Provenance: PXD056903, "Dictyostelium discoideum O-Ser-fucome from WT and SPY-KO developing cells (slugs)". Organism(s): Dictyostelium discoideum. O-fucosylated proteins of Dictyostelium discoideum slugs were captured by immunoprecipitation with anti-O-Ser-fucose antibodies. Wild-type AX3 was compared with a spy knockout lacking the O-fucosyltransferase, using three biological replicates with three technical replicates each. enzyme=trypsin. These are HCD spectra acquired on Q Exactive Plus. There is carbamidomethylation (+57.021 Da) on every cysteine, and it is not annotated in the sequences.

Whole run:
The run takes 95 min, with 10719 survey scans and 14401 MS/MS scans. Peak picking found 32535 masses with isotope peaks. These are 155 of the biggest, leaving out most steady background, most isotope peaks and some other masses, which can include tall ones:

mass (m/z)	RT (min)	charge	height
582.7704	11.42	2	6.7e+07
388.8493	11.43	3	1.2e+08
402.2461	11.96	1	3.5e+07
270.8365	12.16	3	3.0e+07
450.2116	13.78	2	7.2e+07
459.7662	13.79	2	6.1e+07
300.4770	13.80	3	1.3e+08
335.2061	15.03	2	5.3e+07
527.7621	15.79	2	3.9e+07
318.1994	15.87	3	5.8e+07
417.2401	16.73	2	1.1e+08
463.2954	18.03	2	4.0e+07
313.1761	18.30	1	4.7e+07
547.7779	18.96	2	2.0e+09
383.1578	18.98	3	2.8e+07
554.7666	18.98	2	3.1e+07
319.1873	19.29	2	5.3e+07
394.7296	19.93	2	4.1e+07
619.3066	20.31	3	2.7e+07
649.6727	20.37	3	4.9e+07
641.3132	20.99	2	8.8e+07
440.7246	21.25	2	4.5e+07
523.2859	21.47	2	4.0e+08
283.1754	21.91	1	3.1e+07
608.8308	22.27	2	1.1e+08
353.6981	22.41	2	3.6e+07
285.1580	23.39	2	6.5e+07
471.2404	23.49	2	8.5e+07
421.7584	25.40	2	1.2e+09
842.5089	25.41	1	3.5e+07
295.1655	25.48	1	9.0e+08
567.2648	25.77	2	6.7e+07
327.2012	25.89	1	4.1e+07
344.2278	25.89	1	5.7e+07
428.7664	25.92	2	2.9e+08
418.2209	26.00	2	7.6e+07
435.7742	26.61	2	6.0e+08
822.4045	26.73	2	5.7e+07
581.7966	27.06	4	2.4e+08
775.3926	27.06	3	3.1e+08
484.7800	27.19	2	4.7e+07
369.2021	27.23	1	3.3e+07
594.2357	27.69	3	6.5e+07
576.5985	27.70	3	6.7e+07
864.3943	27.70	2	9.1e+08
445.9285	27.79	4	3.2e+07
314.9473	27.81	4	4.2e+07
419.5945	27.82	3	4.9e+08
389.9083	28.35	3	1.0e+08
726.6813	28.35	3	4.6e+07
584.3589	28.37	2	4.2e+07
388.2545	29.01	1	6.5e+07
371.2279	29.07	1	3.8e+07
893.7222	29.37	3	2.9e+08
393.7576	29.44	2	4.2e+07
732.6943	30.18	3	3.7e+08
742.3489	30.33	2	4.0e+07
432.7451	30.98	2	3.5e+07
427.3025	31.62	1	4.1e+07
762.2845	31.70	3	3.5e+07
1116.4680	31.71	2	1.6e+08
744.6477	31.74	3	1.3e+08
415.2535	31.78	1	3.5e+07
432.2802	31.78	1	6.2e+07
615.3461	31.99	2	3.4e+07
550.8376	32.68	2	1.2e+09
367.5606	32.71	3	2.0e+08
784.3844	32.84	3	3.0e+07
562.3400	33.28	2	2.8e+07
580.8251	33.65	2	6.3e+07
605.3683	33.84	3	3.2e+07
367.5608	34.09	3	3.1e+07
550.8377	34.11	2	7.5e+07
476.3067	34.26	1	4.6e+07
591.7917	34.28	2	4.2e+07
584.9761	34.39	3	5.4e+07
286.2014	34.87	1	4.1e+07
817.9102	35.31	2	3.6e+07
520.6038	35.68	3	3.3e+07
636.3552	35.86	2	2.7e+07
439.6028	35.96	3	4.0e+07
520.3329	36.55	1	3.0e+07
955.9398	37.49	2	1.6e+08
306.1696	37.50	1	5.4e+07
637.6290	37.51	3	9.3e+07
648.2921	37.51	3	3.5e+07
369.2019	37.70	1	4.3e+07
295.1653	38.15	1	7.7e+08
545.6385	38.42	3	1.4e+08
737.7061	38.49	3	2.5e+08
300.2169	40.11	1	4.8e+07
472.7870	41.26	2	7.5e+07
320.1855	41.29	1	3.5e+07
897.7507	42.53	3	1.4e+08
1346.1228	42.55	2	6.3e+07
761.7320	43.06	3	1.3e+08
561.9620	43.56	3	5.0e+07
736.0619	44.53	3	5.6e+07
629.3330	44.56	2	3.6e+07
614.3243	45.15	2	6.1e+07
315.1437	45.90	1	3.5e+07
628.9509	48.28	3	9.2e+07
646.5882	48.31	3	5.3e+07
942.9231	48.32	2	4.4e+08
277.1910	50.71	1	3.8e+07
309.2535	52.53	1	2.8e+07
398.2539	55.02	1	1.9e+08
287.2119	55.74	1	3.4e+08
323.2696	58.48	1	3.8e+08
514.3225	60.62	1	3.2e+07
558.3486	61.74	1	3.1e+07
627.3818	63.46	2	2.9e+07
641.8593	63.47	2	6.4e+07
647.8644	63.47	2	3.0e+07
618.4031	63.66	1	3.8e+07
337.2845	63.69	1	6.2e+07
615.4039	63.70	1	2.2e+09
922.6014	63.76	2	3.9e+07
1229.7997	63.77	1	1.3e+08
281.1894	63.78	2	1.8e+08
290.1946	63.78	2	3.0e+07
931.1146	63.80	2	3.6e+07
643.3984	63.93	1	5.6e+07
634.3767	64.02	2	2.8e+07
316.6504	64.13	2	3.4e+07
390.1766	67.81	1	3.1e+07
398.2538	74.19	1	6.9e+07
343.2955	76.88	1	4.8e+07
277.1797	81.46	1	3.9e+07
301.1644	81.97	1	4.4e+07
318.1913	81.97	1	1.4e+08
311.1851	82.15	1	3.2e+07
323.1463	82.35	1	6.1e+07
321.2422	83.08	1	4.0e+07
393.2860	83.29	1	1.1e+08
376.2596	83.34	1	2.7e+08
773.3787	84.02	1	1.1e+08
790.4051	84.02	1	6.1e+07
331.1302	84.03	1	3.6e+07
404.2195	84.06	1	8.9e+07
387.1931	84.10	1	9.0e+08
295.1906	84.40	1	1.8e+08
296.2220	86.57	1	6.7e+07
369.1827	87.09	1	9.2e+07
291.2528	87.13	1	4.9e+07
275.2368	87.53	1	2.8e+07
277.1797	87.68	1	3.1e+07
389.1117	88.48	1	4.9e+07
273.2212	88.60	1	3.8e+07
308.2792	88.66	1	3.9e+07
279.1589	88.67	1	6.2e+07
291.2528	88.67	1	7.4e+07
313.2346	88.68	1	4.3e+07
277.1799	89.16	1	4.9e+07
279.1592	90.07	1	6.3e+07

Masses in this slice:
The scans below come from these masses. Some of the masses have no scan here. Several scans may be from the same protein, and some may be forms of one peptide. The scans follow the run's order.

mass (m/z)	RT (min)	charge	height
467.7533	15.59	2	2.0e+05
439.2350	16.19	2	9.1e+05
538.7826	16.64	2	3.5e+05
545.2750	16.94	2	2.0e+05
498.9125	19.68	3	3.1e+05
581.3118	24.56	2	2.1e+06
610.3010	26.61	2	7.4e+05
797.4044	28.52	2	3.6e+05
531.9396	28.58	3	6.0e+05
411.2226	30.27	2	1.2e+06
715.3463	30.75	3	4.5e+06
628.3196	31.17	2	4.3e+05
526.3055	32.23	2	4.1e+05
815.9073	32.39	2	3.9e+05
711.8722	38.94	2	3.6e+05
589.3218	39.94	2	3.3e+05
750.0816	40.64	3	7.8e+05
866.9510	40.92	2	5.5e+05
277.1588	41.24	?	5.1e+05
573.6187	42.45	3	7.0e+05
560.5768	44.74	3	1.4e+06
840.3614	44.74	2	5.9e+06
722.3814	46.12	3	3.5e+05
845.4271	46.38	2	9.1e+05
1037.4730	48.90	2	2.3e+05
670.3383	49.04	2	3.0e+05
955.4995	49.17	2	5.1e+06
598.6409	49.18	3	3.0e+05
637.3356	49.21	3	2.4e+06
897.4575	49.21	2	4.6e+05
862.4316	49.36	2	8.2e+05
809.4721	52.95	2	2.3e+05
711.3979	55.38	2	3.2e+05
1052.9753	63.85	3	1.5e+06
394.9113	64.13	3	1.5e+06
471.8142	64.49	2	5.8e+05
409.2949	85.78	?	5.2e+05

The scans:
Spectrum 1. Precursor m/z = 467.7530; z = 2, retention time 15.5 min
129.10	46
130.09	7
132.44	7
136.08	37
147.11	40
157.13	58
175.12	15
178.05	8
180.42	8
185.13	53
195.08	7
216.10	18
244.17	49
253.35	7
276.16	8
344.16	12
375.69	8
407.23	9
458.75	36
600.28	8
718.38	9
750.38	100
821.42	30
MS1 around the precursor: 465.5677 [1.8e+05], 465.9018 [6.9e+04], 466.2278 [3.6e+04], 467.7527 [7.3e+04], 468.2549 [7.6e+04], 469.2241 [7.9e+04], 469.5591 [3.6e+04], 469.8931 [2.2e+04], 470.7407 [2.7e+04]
Peptide matches: {"LASQQYPK": "almost certain, 98%"}
Assignments:
- 147.11: y1
- 244.17: y2
- 407.23: y3
- 750.38: y6
- 375.69: y6²⁺
- 821.42: y7
- 185.13: b2
- 129.10: y1-H2O
- 130.09: y1-NH3
- 157.13: a2
- 458.75: p-H2O²⁺
- 216.10: int(SQ)
- 344.16: int(SQQ)
- 136.08: imm. Y

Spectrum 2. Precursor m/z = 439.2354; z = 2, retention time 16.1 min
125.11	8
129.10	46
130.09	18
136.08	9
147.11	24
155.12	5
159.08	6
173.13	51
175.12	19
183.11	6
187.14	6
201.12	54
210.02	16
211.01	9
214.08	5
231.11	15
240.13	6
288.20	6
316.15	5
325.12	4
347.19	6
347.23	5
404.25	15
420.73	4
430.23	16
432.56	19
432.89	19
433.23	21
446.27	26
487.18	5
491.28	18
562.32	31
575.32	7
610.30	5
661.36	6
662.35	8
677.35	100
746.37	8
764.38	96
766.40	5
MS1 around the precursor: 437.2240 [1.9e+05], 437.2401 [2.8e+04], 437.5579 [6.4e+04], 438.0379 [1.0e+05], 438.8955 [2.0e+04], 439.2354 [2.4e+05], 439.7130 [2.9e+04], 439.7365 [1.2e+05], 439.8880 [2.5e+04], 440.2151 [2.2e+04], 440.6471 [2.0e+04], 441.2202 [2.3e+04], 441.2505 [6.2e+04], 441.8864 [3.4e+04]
Peptide matches: {"LSDASGSLK": "almost certain, 99%"}
Assignments:
- 147.11: y1
- 347.23: y3
- 404.25: y4
- 491.28: y5
- 562.32: y6
- 677.35: y7
- 764.38: y8
- 201.12: b2
- 316.15: b3
- 129.10: y1-H2O
- 130.09: y1-NH3
- 746.37: y8-H2O
- 183.11: b2-H2O
- 173.13: a2
- 430.23: p-H2O²⁺
- 159.08: int(AS)

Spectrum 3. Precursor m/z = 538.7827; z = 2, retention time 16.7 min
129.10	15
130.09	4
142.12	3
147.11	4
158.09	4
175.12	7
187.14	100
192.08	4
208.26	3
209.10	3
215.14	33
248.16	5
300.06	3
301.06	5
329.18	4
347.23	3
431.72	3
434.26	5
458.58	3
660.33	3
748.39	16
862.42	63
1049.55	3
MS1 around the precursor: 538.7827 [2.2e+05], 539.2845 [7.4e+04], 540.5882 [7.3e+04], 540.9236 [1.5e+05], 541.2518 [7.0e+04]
Peptide matches: {"TINAQDSVTK": "almost certain, 99%"}
Assignments:
- 147.11: y1
- 248.16: y2
- 347.23: y3
- 434.26: y4
- 748.39: y7
- 862.42: y8
- 431.72: y8²⁺
- 215.14: b2
- 329.18: b3
- 129.10: y1-H2O
- 130.09: y1-NH3
- 660.33: y6-NH3
- 187.14: a2

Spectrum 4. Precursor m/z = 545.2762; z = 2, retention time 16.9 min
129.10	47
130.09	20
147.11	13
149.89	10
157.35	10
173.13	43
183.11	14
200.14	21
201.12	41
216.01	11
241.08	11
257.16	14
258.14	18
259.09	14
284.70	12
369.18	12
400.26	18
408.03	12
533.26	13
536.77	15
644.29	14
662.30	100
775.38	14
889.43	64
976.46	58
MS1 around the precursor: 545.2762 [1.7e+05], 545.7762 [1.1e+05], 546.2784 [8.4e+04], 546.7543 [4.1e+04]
Peptide matches: {"LSNIEEEQK": "almost certain, 99%"}
Assignments:
- 147.11: y1
- 533.26: y4
- 662.30: y5
- 775.38: y6
- 889.43: y7
- 976.46: y8
- 201.12: b2
- 129.10: y1-H2O
- 130.09: y1-NH3
- 257.16: y2-H2O
- 258.14: y2-NH3
- 644.29: y5-H2O
- 183.11: b2-H2O
- 173.13: a2
- 536.77: p-NH3²⁺
- 241.08: int(EE-H2O)
- 259.09: int(EE)

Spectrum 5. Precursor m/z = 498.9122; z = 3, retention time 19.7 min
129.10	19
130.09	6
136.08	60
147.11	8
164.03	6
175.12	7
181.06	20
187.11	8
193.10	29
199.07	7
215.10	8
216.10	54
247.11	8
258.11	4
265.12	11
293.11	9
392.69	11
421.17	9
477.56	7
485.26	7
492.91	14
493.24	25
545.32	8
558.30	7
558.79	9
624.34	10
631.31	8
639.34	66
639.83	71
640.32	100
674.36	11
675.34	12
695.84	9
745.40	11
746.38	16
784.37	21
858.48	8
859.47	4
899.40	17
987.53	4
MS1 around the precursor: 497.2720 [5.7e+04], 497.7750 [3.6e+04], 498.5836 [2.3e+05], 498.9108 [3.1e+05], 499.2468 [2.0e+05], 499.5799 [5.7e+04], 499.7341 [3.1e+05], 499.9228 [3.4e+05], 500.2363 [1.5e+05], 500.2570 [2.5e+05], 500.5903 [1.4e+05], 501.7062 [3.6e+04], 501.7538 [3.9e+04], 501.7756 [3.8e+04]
Peptide matches: {"SQYEQ(+0.98)LAEQNRK": "more likely than not, 75%", "SQYEQLAEQNRK at M+1": "less likely, 5%"}
Assignments (best match):
- 147.11: y1
- 545.32: y4
- 674.36: y5
- 745.40: y6
- 858.48: y7
- 987.53: y8
- 558.79: y9²⁺
- 640.32: y10²⁺
- 216.10: b2
- 129.10: y1-H2O
- 130.09: y1-NH3
- 485.26: y8-H2O²⁺
- 631.31: y10-H2O²⁺
- 695.84: y11-NH3²⁺
- 199.07: b2-NH3
- 492.91: p-H2O³⁺
- 493.24: p-NH3³⁺
- 258.11: int(EQ)
- 265.12: int(YE-CO)
- 293.11: int(YE)
- 421.17: int(QYE)
- 136.08: imm. Y

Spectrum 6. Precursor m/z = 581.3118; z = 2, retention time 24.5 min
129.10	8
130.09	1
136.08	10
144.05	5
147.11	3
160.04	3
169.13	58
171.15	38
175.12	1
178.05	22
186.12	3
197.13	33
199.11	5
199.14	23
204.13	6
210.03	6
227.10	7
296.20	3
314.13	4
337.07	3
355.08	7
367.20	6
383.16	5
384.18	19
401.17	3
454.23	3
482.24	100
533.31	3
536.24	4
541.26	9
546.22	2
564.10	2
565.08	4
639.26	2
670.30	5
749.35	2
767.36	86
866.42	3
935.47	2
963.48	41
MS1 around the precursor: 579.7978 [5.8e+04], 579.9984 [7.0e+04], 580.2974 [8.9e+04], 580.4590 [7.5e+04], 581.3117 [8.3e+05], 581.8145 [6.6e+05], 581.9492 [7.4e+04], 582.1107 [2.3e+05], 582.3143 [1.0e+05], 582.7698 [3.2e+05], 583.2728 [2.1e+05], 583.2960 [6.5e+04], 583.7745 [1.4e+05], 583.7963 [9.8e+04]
Peptide matches: {"VVPVPESSYGK": "almost certain, 99%"}
Assignments:
- 147.11: y1
- 204.13: y2
- 367.20: y3
- 454.23: y4
- 541.26: y5
- 670.30: y6
- 767.36: y7
- 384.18: y7²⁺
- 866.42: y8
- 963.48: y9
- 482.24: y9²⁺
- 199.14: b2
- 296.20: b3
- 129.10: y1-H2O
- 130.09: y1-NH3
- 186.12: y2-H2O
- 749.35: y7-H2O
- 171.15: a2
- 169.13: int(VP-CO)
- 197.13: int(VP)
- 199.11: int(PE-CO)
- 227.10: int(PE)
- 314.13: int(PES)
- 401.17: int(PESS)
- 136.08: imm. Y

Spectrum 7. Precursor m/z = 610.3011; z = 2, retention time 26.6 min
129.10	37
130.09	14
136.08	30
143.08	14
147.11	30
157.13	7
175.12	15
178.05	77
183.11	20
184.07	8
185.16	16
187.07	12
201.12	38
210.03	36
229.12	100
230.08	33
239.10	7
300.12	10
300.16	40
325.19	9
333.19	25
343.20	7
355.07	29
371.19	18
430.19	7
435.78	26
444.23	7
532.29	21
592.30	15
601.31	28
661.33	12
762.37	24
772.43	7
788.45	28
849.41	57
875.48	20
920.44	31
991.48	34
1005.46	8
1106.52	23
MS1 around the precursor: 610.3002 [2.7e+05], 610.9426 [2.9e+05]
Peptide matches: {"LDAASTEAQWK": "almost certain, 99%"}
Assignments:
- 147.11: y1
- 333.19: y2
- 532.29: y4
- 661.33: y5
- 762.37: y6
- 849.41: y7
- 920.44: y8
- 991.48: y9
- 1106.52: y10
- 229.12: b2
- 300.16: b3
- 371.19: b4
- 129.10: y1-H2O
- 130.09: y1-NH3
- 444.23: y3-NH3
- 201.12: a2
- 343.20: a4
- 143.08: int(AA)
- 187.07: int(DA)
- 430.19: int(TEAQ)

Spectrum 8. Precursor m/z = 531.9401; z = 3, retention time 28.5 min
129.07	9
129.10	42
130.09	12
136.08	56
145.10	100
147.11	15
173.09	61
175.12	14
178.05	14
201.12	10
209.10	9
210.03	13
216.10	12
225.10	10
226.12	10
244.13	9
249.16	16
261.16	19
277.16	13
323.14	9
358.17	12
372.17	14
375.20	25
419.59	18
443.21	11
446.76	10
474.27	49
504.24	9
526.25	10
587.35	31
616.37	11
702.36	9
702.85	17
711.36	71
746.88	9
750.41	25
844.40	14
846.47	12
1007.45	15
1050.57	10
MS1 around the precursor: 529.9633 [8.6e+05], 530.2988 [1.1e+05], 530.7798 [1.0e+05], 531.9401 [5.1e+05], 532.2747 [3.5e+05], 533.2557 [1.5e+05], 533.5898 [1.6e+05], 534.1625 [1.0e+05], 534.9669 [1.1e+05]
Peptide matches: {"TAFSHATQYLVNNK": "almost certain, 99%"}
Assignments:
- 147.11: y1
- 261.16: y2
- 375.20: y3
- 474.27: y4
- 587.35: y5
- 750.41: y6
- 1050.57: y9
- 711.36: y12²⁺
- 746.88: y13²⁺
- 173.09: b2
- 844.40: b8
- 1007.45: b9
- 504.24: b9²⁺
- 129.10: y1-H2O
- 130.09: y1-NH3
- 244.13: y2-NH3
- 358.17: y3-NH3
- 702.36: y12-H2O²⁺
- 702.85: y12-NH3²⁺
- 526.25: b5-H2O
- 145.10: a2
- 209.10: int(HA)
- 225.10: int(SH)
- 249.16: int(YL-CO)
- 277.16: int(YL)
- 372.17: int(FSH)
- 443.21: int(AFSH)
- 136.08: imm. Y

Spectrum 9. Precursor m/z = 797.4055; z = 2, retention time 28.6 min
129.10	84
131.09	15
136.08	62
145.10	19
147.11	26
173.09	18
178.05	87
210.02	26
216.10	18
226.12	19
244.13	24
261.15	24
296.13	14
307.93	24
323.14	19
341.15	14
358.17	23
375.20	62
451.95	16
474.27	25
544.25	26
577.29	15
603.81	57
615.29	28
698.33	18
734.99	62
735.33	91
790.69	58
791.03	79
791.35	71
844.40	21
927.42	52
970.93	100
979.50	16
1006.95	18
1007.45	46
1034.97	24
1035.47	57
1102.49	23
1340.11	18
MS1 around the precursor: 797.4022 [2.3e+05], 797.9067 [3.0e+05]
The same neutral mass as scan 8, at another charge and at about the same time. Recurring here: that scan's b2, b8, b9, y1, y2, y3 and y4.
Peptide matches: {"TAFSHATQYLVNNK": "almost certain, 99%"}
Assignments:
- 147.11: y1
- 261.15: y2
- 375.20: y3
- 474.27: y4
- 173.09: b2
- 544.25: b5
- 615.29: b6
- 844.40: b8
- 1007.45: b9
- 129.10: y1-H2O
- 244.13: y2-NH3
- 358.17: y3-NH3
- 698.33: b7-H2O
- 145.10: a2
- 296.13: int(SHA)
- 136.08: imm. Y

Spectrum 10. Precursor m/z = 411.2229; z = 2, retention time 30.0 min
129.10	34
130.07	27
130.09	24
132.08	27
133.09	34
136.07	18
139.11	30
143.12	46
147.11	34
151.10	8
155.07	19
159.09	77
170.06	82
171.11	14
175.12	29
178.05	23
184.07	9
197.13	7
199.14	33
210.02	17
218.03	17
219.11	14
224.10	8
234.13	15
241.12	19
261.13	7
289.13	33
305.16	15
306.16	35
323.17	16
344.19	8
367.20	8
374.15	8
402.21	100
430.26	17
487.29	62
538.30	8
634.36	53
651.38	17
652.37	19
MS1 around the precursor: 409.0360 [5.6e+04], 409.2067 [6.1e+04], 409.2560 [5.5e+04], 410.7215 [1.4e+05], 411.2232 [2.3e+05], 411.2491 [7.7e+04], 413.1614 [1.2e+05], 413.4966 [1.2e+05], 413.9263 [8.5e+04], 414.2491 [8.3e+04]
Peptide matches: {"WFGPSVK at M+1": "almost certain, 98%"}
Assignments:
- 147.11: y1
- 430.26: y4
- 487.29: y5
- 634.36: y6
- 129.10: y1-H2O
- 130.09: y1-NH3
- 306.16: a2
- 402.21: p-NH3²⁺
- 159.09: imm. W

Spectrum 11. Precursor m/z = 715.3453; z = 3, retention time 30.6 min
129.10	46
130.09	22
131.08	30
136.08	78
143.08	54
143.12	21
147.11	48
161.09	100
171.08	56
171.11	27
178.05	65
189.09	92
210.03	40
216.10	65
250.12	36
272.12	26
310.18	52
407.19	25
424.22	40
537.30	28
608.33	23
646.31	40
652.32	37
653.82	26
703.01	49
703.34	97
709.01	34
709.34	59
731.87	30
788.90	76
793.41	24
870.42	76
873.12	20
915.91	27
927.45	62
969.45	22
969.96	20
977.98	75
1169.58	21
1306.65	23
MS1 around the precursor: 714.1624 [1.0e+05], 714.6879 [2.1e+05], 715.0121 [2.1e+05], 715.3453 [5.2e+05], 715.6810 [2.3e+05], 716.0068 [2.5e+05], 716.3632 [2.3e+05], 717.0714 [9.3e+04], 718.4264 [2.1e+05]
Peptide matches: {"TSTNYNGVHTQFNAALNYK at M+1": "almost certain, 99%"}
Assignments:
- 147.11: y1
- 310.18: y2
- 424.22: y3
- 537.30: y4
- 608.33: y5
- 793.41: y7
- 1169.58: y10
- 1306.65: y11
- 653.82: y11²⁺
- 731.87: y13²⁺
- 788.90: y14²⁺
- 870.42: y15²⁺
- 927.45: y16²⁺
- 977.98: y17²⁺
- 189.09: b2
- 129.10: y1-H2O
- 130.09: y1-NH3
- 407.19: y3-NH3
- 969.45: y17-NH3²⁺
- 171.08: b2-H2O
- 272.12: b3-H2O
- 161.09: a2
- 709.01: p-H2O³⁺
- 709.34: p-NH3³⁺
- 143.08: int(AA)
- 216.10: int(TN)
- 136.08: imm. Y

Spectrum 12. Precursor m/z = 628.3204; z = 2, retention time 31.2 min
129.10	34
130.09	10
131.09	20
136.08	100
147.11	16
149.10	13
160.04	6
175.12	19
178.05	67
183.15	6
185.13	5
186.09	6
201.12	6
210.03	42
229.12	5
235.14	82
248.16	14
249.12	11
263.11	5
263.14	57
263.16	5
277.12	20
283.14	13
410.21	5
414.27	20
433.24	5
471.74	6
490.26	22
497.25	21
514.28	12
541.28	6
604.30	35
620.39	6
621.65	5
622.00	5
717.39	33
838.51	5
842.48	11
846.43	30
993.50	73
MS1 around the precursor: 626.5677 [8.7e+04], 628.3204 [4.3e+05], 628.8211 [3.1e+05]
Peptide matches: {"VYFELNGGQTK": "almost certain, 99%"}
Assignments:
- 147.11: y1
- 248.16: y2
- 433.24: y4
- 490.26: y5
- 604.30: y6
- 717.39: y7
- 846.43: y8
- 993.50: y9
- 497.25: y9²⁺
- 263.14: b2
- 410.21: b3
- 129.10: y1-H2O
- 130.09: y1-NH3
- 235.14: a2
- 186.09: int(GQ)
- 249.12: int(FE-CO)
- 277.12: int(FE)
- 136.08: imm. Y

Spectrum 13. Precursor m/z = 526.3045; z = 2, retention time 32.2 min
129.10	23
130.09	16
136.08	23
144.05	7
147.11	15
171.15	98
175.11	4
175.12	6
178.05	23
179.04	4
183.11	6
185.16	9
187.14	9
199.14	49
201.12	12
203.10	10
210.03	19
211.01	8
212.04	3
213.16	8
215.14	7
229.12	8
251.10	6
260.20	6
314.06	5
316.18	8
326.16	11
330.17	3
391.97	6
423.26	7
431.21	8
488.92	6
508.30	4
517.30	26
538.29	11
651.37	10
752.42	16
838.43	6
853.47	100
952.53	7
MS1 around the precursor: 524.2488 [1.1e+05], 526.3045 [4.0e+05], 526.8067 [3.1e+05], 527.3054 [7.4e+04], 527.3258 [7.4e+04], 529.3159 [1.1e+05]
Peptide matches: {"VVTTIDYLK": "almost certain, 99%"}
Assignments:
- 147.11: y1
- 260.20: y2
- 423.26: y3
- 538.29: y4
- 651.37: y5
- 752.42: y6
- 853.47: y7
- 952.53: y8
- 199.14: b2
- 129.10: y1-H2O
- 130.09: y1-NH3
- 171.15: a2
- 517.30: p-H2O²⁺
- 175.11: int(TT-CO)
- 183.11: int(VT-H2O)
- 187.14: int(TI-CO)
- 201.12: int(VT)
- 203.10: int(TT)
- 215.14: int(TI)
- 229.12: int(ID)
- 431.21: int(TTID)
- 136.08: imm. Y

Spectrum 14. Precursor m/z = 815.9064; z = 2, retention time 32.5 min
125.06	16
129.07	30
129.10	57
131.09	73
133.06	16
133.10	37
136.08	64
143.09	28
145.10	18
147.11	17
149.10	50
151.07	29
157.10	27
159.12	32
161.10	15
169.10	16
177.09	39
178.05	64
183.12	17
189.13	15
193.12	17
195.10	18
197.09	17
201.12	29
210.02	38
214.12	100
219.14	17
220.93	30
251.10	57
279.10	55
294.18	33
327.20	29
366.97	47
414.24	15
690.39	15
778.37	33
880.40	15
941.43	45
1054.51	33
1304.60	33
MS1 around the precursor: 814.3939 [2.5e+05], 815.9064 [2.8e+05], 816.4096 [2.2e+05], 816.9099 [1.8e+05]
Peptide matches: {"VNISYIYNTSNNTK": "almost certain, 99%"}
Assignments:
- 147.11: y1
- 778.37: y7
- 941.43: y8
- 1054.51: y9
- 1304.60: y11
- 214.12: b2
- 327.20: b3
- 414.24: b4
- 690.39: b6
- 129.10: y1-H2O
- 197.09: b2-NH3
- 136.08: imm. Y

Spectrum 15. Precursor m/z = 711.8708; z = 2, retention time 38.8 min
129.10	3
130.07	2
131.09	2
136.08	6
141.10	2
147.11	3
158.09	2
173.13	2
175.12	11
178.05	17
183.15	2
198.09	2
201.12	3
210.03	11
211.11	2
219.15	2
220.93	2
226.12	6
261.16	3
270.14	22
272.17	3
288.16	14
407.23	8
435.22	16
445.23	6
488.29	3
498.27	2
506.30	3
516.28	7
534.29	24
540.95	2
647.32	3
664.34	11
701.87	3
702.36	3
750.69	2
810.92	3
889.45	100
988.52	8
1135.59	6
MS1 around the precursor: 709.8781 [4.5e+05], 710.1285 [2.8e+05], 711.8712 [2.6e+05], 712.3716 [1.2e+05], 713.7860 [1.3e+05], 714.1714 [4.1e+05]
Peptide matches: {"SSLFVPQPSSFAR": "highly likely, 90%"}
Assignments:
- 175.12: y1
- 664.34: y6
- 889.45: y8
- 445.23: y8²⁺
- 988.52: y9
- 1135.59: y10
- 288.16: b3
- 435.22: b4
- 534.29: b5
- 158.09: y1-NH3
- 647.32: y6-NH3
- 270.14: b3-H2O
- 516.28: b5-H2O
- 407.23: a4
- 506.30: a5
- 173.13: int(SL-CO)
- 201.12: int(SL)
- 226.12: int(PQ)
- 261.16: int(LF)

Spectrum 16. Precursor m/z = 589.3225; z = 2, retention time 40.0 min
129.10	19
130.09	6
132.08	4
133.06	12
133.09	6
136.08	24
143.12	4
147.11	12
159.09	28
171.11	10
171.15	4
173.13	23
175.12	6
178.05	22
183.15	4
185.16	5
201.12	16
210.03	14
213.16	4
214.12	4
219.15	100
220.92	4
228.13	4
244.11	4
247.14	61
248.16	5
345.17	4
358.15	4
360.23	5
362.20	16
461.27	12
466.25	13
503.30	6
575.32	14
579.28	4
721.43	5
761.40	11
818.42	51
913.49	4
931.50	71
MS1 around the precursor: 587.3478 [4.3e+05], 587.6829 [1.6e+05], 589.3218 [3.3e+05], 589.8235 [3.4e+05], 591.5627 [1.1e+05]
Peptide matches: {"FVLGWNVNTK": "almost certain, 99%"}
Assignments:
- 147.11: y1
- 248.16: y2
- 362.20: y3
- 461.27: y4
- 575.32: y5
- 761.40: y6
- 818.42: y7
- 931.50: y8
- 466.25: y8²⁺
- 247.14: b2
- 360.23: b3
- 129.10: y1-H2O
- 130.09: y1-NH3
- 345.17: y3-NH3
- 913.49: y8-H2O
- 219.15: a2
- 143.12: int(LG-CO)
- 171.11: int(LG)
- 185.16: int(VL-CO)
- 213.16: int(VL)
- 214.12: int(NV)
- 244.11: int(GW)
- 358.15: int(GWN)
- 159.09: imm. W

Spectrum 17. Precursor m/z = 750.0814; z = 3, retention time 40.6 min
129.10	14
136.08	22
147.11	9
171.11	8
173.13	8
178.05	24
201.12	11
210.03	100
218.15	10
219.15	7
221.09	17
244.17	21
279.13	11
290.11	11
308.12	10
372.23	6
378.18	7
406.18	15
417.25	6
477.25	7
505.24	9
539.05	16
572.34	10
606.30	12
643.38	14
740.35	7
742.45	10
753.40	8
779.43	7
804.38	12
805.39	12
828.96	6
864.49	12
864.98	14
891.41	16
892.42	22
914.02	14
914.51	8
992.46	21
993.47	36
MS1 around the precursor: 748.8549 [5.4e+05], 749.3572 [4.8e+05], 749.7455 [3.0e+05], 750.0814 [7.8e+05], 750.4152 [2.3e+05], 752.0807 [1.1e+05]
Peptide matches: {"YGSIVAVTDIKDSGVVASIQPK at M+1": "almost certain, 99%"}
Assignments:
- 147.11: y1
- 244.17: y2
- 372.23: y3
- 572.34: y5
- 643.38: y6
- 742.45: y7
- 779.43: y15²⁺
- 828.96: y16²⁺
- 864.49: y17²⁺
- 914.02: y18²⁺
- 221.09: b2
- 308.12: b3
- 753.40: b15²⁺
- 129.10: y1-H2O
- 290.11: b3-H2O
- 136.08: imm. Y
- 864.98: y17²⁺ 13C

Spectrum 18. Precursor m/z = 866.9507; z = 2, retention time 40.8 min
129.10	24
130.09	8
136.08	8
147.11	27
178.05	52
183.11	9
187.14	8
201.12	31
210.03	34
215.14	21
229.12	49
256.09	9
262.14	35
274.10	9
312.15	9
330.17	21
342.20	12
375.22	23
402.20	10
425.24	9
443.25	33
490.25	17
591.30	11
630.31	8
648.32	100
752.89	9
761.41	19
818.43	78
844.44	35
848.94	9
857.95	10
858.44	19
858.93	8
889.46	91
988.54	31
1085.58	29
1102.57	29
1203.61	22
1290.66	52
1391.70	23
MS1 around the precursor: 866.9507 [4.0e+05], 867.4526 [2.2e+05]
Peptide matches: {"LDITSTNVAGIGTDLDK": "almost certain, 99%"}
Assignments:
- 147.11: y1
- 262.14: y2
- 375.22: y3
- 490.25: y4
- 591.30: y5
- 648.32: y6
- 761.41: y7
- 818.43: y8
- 889.46: y9
- 988.54: y10
- 1102.57: y11
- 1203.61: y12
- 1290.66: y13
- 1391.70: y14
- 752.89: y15²⁺
- 229.12: b2
- 342.20: b3
- 443.25: b4
- 844.44: b8
- 1085.58: b11
- 129.10: y1-H2O
- 130.09: y1-NH3
- 630.31: y6-H2O
- 425.24: b4-H2O
- 201.12: a2
- 857.95: p-H2O²⁺
- 858.44: p-NH3²⁺
- 187.14: int(IT-CO)
- 215.14: int(IT)
- 256.09: int(GTD-H2O)
- 274.10: int(GTD)
- 312.15: int(DIT-H2O)
- 330.17: int(DIT)
- 402.20: int(STNV)

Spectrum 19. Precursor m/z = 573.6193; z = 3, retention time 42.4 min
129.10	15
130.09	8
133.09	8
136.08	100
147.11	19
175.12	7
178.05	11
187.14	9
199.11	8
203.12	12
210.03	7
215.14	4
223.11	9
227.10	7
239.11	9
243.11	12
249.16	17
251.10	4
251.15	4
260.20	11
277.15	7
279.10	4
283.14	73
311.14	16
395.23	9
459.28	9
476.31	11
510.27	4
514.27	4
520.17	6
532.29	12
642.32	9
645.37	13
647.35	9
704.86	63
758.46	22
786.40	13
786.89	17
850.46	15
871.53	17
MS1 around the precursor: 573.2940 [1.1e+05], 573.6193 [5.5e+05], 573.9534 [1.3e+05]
Peptide matches: {"FYDGDSYIILHTFK": "almost certain, 99%"}
Assignments:
- 147.11: y1
- 395.23: y3
- 532.29: y4
- 645.37: y5
- 758.46: y6
- 871.53: y7
- 647.35: y11²⁺
- 704.86: y12²⁺
- 786.40: y13²⁺
- 311.14: b2
- 129.10: y1-H2O
- 130.09: y1-NH3
- 277.15: y2-NH3
- 514.27: y4-H2O
- 283.14: a2
- 223.11: int(SY-CO)
- 239.11: int(HT)
- 251.10: int(SY)
- 251.15: int(LH)
- 279.10: int(YD)
- 136.08: imm. Y
- 786.89: y13²⁺ 13C

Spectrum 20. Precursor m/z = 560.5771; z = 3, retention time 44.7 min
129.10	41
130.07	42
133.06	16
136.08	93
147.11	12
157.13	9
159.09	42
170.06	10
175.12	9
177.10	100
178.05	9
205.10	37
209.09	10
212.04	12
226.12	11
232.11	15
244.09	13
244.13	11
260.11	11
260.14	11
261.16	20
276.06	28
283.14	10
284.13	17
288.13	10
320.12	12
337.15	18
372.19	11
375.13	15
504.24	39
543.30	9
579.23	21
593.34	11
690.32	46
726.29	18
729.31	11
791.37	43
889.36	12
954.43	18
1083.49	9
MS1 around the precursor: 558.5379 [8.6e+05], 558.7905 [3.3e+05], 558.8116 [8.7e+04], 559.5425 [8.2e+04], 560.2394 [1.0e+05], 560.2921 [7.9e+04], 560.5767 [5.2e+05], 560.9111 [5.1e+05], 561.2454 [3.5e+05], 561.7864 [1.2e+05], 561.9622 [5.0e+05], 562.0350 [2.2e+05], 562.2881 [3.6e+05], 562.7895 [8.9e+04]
Peptide matches: {"GFDCVFYTWNENK": "almost certain, 99%"}
Assignments:
- 147.11: y1
- 261.16: y2
- 504.24: y4
- 690.32: y5
- 791.37: y6
- 954.43: y7
- 205.10: b2
- 320.12: b3
- 579.23: b5
- 726.29: b6
- 889.36: b7
- 129.10: y1-H2O
- 244.13: y2-NH3
- 372.19: y3-H2O
- 337.15: y5-NH3²⁺
- 1083.49: y8-H2O
- 729.31: y11-H2O²⁺
- 177.10: a2
- 232.11: int(CV-CO)
- 244.09: int(NE)
- 260.11: int(CV)
- 260.14: int(TW-CO)
- 276.06: int(DC)
- 288.13: int(TW)
- 375.13: int(DCV)
- 136.08: imm. Y
- 159.09: imm. W

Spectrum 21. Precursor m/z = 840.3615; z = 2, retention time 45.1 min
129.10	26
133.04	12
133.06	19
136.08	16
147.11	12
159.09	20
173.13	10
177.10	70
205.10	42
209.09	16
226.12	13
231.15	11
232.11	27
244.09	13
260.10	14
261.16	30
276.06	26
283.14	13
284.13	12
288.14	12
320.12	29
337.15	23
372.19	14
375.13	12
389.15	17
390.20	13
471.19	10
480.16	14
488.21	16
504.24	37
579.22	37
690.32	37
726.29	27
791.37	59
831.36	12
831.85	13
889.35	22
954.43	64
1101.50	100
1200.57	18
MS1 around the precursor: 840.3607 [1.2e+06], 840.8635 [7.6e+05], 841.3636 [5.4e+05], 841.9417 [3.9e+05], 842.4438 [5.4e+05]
Same neutral mass as scan 20, in a different charge state and at about the same time. The peaks in common include scan 20's b6, b7, y1, y2, y4, y5, y6 and y7.
Peptide matches: {"GFDCVFYTWNENK": "almost certain, 99%"}
Assignments:
- 147.11: y1
- 261.16: y2
- 390.20: y3
- 504.24: y4
- 690.32: y5
- 791.37: y6
- 954.43: y7
- 1101.50: y8
- 1200.57: y9
- 205.10: b2
- 320.12: b3
- 480.16: b4
- 579.22: b5
- 726.29: b6
- 889.35: b7
- 129.10: y1-H2O
- 372.19: y3-H2O
- 177.10: a2
- 831.36: p-H2O²⁺
- 831.85: p-NH3²⁺
- 232.11: int(CV-CO)
- 244.09: int(NE)
- 260.10: int(CV)
- 276.06: int(DC)
- 288.14: int(TW)
- 375.13: int(DCV)
- 133.04: imm. C(cam)
- 136.08: imm. Y
- 159.09: imm. W

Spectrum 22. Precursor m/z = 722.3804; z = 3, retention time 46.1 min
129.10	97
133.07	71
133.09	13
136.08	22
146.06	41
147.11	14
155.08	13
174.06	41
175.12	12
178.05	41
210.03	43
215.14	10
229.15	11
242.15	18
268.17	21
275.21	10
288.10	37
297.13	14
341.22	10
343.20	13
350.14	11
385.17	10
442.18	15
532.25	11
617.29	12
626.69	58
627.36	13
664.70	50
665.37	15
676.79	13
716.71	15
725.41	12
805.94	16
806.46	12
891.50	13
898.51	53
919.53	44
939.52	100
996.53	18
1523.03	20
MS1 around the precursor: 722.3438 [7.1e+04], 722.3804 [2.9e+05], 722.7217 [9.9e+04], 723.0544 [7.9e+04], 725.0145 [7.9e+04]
Peptide matches: {"(+42.01)-MNPGLYADLTKPTADFIKK": "highly likely, 90%"}
Assignments:
- 147.11: y1
- 275.21: y2
- 919.53: y8
- 805.94: y14²⁺
- 939.52: y17²⁺
- 626.69: y17³⁺
- 996.53: y18²⁺
- 174.06: b1
- 288.10: b2
- 442.18: b4
- 129.10: y1-H2O
- 146.06: a1
- 716.71: p-NH3³⁺
- 268.17: int(PGL)
- 385.17: int(PTAD)
- 617.29: int(PGLYAD)
- 136.08: imm. Y

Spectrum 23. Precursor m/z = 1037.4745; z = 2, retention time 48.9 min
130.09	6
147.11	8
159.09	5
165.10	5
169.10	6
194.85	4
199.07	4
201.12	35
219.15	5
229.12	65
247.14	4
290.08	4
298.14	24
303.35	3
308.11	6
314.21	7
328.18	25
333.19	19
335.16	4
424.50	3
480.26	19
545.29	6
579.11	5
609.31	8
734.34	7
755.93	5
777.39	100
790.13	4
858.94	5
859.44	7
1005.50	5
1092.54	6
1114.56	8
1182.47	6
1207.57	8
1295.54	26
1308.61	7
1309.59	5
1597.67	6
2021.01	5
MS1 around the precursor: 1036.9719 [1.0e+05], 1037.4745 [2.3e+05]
Peptide matches: {"VEVFCETDSDIPAEFWK at M+2": "almost certain, 99%"}
Assignments:
- 147.11: y1
- 333.19: y2
- 480.26: y3
- 609.31: y4
- 777.39: y6
- 1005.50: y8
- 1092.54: y9
- 1207.57: y10
- 1308.61: y11
- 1597.67: y13
- 229.12: b2
- 328.18: b3
- 1182.47: b10
- 1295.54: b11
- 130.09: y1-NH3
- 201.12: a2
- 169.10: int(PA)
- 219.15: int(VF-CO)
- 247.14: int(VF)
- 290.08: int(CE)
- 298.14: int(PAE)
- 308.11: int(FC)
- 159.09: imm. W

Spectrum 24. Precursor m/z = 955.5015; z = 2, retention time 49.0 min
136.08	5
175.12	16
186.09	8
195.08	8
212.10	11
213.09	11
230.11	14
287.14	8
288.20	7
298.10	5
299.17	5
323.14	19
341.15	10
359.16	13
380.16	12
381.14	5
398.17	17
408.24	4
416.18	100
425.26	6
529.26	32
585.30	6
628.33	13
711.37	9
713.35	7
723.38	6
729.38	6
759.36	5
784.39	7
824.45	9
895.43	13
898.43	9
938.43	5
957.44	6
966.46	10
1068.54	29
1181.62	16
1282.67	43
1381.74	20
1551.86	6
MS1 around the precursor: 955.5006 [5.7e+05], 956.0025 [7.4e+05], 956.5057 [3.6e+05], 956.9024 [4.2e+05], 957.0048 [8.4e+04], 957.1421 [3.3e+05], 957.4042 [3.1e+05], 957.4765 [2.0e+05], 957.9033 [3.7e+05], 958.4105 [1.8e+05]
Peptide matches: {"(+42.01)-STQGLVTLLGNAQCHLR": "almost certain, 99%"}
Assignments:
- 175.12: y1
- 288.20: y2
- 425.26: y3
- 585.30: y4
- 713.35: y5
- 784.39: y6
- 898.43: y7
- 1068.54: y9
- 1181.62: y10
- 1282.67: y11
- 1381.74: y12
- 359.16: b3
- 416.18: b4
- 529.26: b5
- 628.33: b6
- 729.38: b7
- 408.24: y3-NH3
- 938.43: y8-NH3
- 213.09: b2-H2O
- 341.15: b3-H2O
- 398.17: b4-H2O
- 711.37: b7-H2O
- 824.45: b8-H2O
- 186.09: int(QG)
- 212.10: int(TQ-H2O)
- 230.11: int(TQ)
- 287.14: int(TQG)
- 298.10: int(CH)
- 299.17: int(QGL)

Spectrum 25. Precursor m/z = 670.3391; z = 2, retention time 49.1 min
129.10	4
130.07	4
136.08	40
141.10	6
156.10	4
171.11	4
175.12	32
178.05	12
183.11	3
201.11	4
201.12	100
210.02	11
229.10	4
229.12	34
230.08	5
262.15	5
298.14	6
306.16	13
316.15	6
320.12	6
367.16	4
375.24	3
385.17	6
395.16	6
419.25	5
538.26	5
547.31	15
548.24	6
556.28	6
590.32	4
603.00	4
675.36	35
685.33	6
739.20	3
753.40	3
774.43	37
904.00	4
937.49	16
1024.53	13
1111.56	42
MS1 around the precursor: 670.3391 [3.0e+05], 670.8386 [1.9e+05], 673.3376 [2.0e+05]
Peptide matches: {"DISSYVQQIMR": "almost certain, 99%"}
Assignments:
- 175.12: y1
- 306.16: y2
- 419.25: y3
- 547.31: y4
- 675.36: y5
- 774.43: y6
- 937.49: y7
- 1024.53: y8
- 1111.56: y9
- 556.28: y9²⁺
- 229.12: b2
- 316.15: b3
- 298.14: b3-H2O
- 385.17: b4-H2O
- 548.24: b5-H2O
- 201.12: a2
- 136.08: imm. Y

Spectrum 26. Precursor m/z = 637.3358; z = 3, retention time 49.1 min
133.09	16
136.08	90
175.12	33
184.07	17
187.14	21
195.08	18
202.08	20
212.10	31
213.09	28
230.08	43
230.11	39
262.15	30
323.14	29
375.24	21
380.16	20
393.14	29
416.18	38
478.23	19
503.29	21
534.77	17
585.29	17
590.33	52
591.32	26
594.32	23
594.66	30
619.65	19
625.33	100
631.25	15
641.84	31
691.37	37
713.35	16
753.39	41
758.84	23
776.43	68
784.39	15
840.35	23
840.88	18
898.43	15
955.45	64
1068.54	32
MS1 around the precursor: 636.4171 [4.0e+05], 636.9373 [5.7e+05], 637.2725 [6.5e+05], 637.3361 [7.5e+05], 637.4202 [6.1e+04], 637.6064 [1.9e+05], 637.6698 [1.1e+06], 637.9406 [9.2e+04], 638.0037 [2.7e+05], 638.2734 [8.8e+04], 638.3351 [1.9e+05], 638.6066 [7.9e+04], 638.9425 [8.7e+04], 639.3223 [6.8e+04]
Same neutral mass as scan 24, in a different charge state and at about the same time. The peaks in common include that scan's b4, y1, y4, y5, y6, y7 and y9.
Peptide matches: {"(+42.01)-STQGLVTLLGNAQCHLR": "almost certain, 99%"}
Assignments:
- 175.12: y1
- 585.29: y4
- 713.35: y5
- 784.39: y6
- 898.43: y7
- 955.45: y8
- 478.23: y8²⁺
- 1068.54: y9
- 534.77: y9²⁺
- 591.32: y10²⁺
- 641.84: y11²⁺
- 691.37: y12²⁺
- 776.43: y14²⁺
- 594.32: y16³⁺
- 416.18: b4
- 213.09: b2-H2O
- 594.66: y16³⁺ 13C

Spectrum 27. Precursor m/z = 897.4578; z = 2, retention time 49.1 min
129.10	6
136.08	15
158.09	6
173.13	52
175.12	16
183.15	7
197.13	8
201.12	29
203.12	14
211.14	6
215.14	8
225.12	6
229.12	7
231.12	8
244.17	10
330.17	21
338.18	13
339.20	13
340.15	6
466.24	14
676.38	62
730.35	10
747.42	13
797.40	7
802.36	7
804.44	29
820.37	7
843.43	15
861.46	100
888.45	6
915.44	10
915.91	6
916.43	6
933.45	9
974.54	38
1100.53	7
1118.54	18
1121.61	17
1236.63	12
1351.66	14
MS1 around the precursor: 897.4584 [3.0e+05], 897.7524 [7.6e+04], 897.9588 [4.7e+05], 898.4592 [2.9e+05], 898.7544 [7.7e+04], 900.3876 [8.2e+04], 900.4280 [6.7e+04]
Peptide matches: {"TVELDDFLGGAPIQYR": "almost certain, 99%"}
Assignments:
- 175.12: y1
- 338.18: y2
- 466.24: y3
- 676.38: y5
- 747.42: y6
- 804.44: y7
- 861.46: y8
- 974.54: y9
- 1121.61: y10
- 1236.63: y11
- 1351.66: y12
- 797.40: y14²⁺
- 201.12: b2
- 330.17: b3
- 820.37: b7
- 933.45: b8
- 1118.54: b11
- 158.09: y1-NH3
- 802.36: b7-H2O
- 915.44: b8-H2O
- 1100.53: b11-H2O
- 173.13: a2
- 888.45: p-H2O²⁺
- 183.15: int(PI-CO)
- 211.14: int(PI)
- 229.12: int(VE)
- 339.20: int(PIQ)
- 136.08: imm. Y

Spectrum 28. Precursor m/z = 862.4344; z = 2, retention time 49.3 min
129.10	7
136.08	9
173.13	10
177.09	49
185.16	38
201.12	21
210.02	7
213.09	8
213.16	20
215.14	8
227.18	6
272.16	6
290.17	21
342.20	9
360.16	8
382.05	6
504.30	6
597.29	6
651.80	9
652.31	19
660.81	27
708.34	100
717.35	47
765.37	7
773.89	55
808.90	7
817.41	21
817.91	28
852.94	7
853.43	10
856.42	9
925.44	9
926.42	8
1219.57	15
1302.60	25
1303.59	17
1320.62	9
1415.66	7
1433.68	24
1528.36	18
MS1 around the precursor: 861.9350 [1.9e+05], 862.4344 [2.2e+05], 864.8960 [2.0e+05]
Peptide matches: {"VLENGTNQSFETLLSA at M+1": "highly likely, 90%"}
Assignments:
- 177.09: y2
- 290.17: y3
- 504.30: y5
- 213.16: b2
- 342.20: b3
- 856.42: b8
- 1219.57: b11
- 1320.62: b12
- 1433.68: b13
- 272.16: y3-H2O
- 597.29: b6-NH3
- 925.44: b9-H2O
- 926.42: b9-NH3
- 1302.60: b12-H2O
- 1303.59: b12-NH3
- 185.16: a2
- 852.94: p-H2O²⁺
- 853.43: p-NH3²⁺
- 173.13: int(LS-CO)
- 201.12: int(LS)
- 215.14: int(TL)
- 227.18: int(LL)

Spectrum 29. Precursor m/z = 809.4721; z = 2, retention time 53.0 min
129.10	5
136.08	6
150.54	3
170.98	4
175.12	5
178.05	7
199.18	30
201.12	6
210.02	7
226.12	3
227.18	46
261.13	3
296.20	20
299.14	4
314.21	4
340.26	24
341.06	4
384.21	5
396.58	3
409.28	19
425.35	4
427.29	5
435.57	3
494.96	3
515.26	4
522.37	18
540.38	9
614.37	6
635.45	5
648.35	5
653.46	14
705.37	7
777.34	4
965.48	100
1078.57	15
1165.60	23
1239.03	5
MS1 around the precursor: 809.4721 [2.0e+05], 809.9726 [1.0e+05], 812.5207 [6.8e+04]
Peptide matches: {"LLLLSLPYGPTFQR": "almost certain, 99%"}
Assignments:
- 175.12: y1
- 648.35: y5
- 705.37: y6
- 965.48: y8
- 1078.57: y9
- 1165.60: y10
- 227.18: b2
- 340.26: b3
- 540.38: b5
- 653.46: b6
- 522.37: b5-H2O
- 635.45: b6-H2O
- 199.18: a2
- 201.12: int(LS)
- 296.20: int(LLS-H2O)
- 314.21: int(LLS)
- 427.29: int(LLLS)
- 136.08: imm. Y

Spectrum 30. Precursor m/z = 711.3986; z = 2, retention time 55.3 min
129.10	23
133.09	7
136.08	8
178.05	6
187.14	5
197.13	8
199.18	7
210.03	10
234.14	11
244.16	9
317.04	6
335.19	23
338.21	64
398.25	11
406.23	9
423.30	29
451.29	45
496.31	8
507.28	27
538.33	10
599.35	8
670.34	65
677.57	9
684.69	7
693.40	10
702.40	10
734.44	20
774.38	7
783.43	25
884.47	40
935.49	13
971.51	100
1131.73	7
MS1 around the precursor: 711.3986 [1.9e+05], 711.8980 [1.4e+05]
Peptide matches: {"(-17.03)-QILLSTLYTATSK": "almost certain, 99%"}
Assignments:
- 234.14: y2
- 335.19: y3
- 406.23: y4
- 507.28: y5
- 670.34: y6
- 783.43: y7
- 884.47: y8
- 971.51: y9
- 599.35: y11²⁺
- 338.21: b3
- 451.29: b4
- 538.33: b5
- 129.10: y1-H2O
- 734.44: b7-H2O
- 197.13: a2
- 423.30: a4
- 702.40: p-H2O²⁺
- 136.08: imm. Y

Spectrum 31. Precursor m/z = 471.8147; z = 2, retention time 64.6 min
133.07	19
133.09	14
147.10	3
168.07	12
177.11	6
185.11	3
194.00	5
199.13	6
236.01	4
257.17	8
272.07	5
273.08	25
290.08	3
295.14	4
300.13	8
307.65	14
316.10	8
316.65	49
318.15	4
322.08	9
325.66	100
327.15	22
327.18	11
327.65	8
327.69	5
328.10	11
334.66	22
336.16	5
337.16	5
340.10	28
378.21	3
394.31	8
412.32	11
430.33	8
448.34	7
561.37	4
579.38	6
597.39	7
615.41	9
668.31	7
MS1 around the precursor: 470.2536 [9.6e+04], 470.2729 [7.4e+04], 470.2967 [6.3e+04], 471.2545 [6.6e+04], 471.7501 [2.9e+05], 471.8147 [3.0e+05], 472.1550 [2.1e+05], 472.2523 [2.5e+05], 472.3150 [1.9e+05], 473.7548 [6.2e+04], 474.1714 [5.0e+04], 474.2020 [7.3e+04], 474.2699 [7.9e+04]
Peptide matches: no peptide assigned

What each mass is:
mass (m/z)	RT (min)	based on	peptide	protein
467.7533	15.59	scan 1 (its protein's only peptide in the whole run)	LASQQYPK	Uncharacterized protein (Q54G54) (rests on one peptide)
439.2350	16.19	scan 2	LSDASGSLK	sevA
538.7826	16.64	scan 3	TINAQDSVTK	arpC
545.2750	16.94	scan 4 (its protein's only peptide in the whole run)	LSNIEEEQK	UspA domain-containing protein (Q54CH2) (rests on one peptide)
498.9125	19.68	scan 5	SQYEQ(+0.98)LAEQNRK (uncertain)	KRT10 of Homo sapiens (or a close relative), a contaminant, if the peptide is right
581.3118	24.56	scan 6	VVPVPESSYGK	sevA
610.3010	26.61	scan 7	LDAASTEAQWK	sevA
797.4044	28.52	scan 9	TAFSHATQYLVNNK	sevA
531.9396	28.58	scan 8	TAFSHATQYLVNNK	sevA
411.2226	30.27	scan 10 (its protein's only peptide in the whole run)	WFGPSVK at M+1	empC (rests on one peptide)
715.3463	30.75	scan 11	TSTNYNGVHTQFNAALNYK at M+1	dscD-1
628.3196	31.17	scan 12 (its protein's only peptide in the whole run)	VYFELNGGQTK	empC (rests on one peptide)
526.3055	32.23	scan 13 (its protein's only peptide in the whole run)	VVTTIDYLK	DNA/RNA-binding protein Alba-like domain-containing protein (Q54U70) (rests on one peptide)
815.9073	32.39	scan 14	VNISYIYNTSNNTK	porA
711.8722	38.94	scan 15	SSLFVPQPSSFAR	Uncharacterized protein (Q869Y3)
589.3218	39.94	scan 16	FVLGWNVNTK	porA
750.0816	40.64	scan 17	YGSIVAVTDIKDSGVVASIQPK at M+1	porA
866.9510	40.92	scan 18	LDITSTNVAGIGTDLDK	sevA
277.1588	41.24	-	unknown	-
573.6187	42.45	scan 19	FYDGDSYIILHTFK	sevA
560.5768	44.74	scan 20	GFDCVFYTWNENK	dscD-1 (or a close relative)
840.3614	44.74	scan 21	GFDCVFYTWNENK	dscD-1 (or a close relative)
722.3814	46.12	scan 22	(+42.01)-MNPGLYADLTKPTADFIKK	porA
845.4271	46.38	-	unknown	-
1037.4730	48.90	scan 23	VEVFCETDSDIPAEFWK at M+2	sevA
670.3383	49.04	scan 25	DISSYVQQIMR	arpC
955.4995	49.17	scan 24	(+42.01)-STQGLVTLLGNAQCHLR	dscD-1
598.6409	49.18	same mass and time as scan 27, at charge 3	TVELDDFLGGAPIQYR	sevA
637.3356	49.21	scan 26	(+42.01)-STQGLVTLLGNAQCHLR	dscD-1
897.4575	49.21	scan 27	TVELDDFLGGAPIQYR	sevA
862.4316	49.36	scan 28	VLENGTNQSFETLLSA at M+1	sevA
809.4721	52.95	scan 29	LLLLSLPYGPTFQR	pks16 (or a close relative)
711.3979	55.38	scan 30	(-17.03)-QILLSTLYTATSK	porA
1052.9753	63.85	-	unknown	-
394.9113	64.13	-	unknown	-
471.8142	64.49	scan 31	unknown	-
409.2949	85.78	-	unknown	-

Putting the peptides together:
- Scans 2, 6, 7, 8, 9, 18, 19, 23, 27 and 28: 9 peptides of Severin (sevA, P10733). These scans cover residues 7-23, 27-37, 55-79, 108-123, 231-247, 273-281, 324-337 and 347-362 of its 362 residues.
- Scans 3 and 25: 2 peptides of Actin-related protein 3 (arpC, P42528). These scans cover residues 199-209 and 255-264 of its 418 residues.
- Scans 10 and 12: 2 peptides of Emp24/gp25L/p24 family protein (empC, Q769F7). These scans cover residues 21-31 and 109-115 of its 214 residues.
- Scans 11, 20, 21, 24 and 26: 3 peptides of Discoidin-1 subunit D (dscD-1, P02888). These scans cover residues 2-37 and 227-239 of its 253 residues. 1 of the peptides could also come from a close relative.
- Scans 14, 16, 17, 22 and 30: 5 peptides of Mitochondrial outer membrane protein porin (porA, Q01501). These scans cover residues 1-19, 35-56, 180-192 and 236-259 of its 275 residues.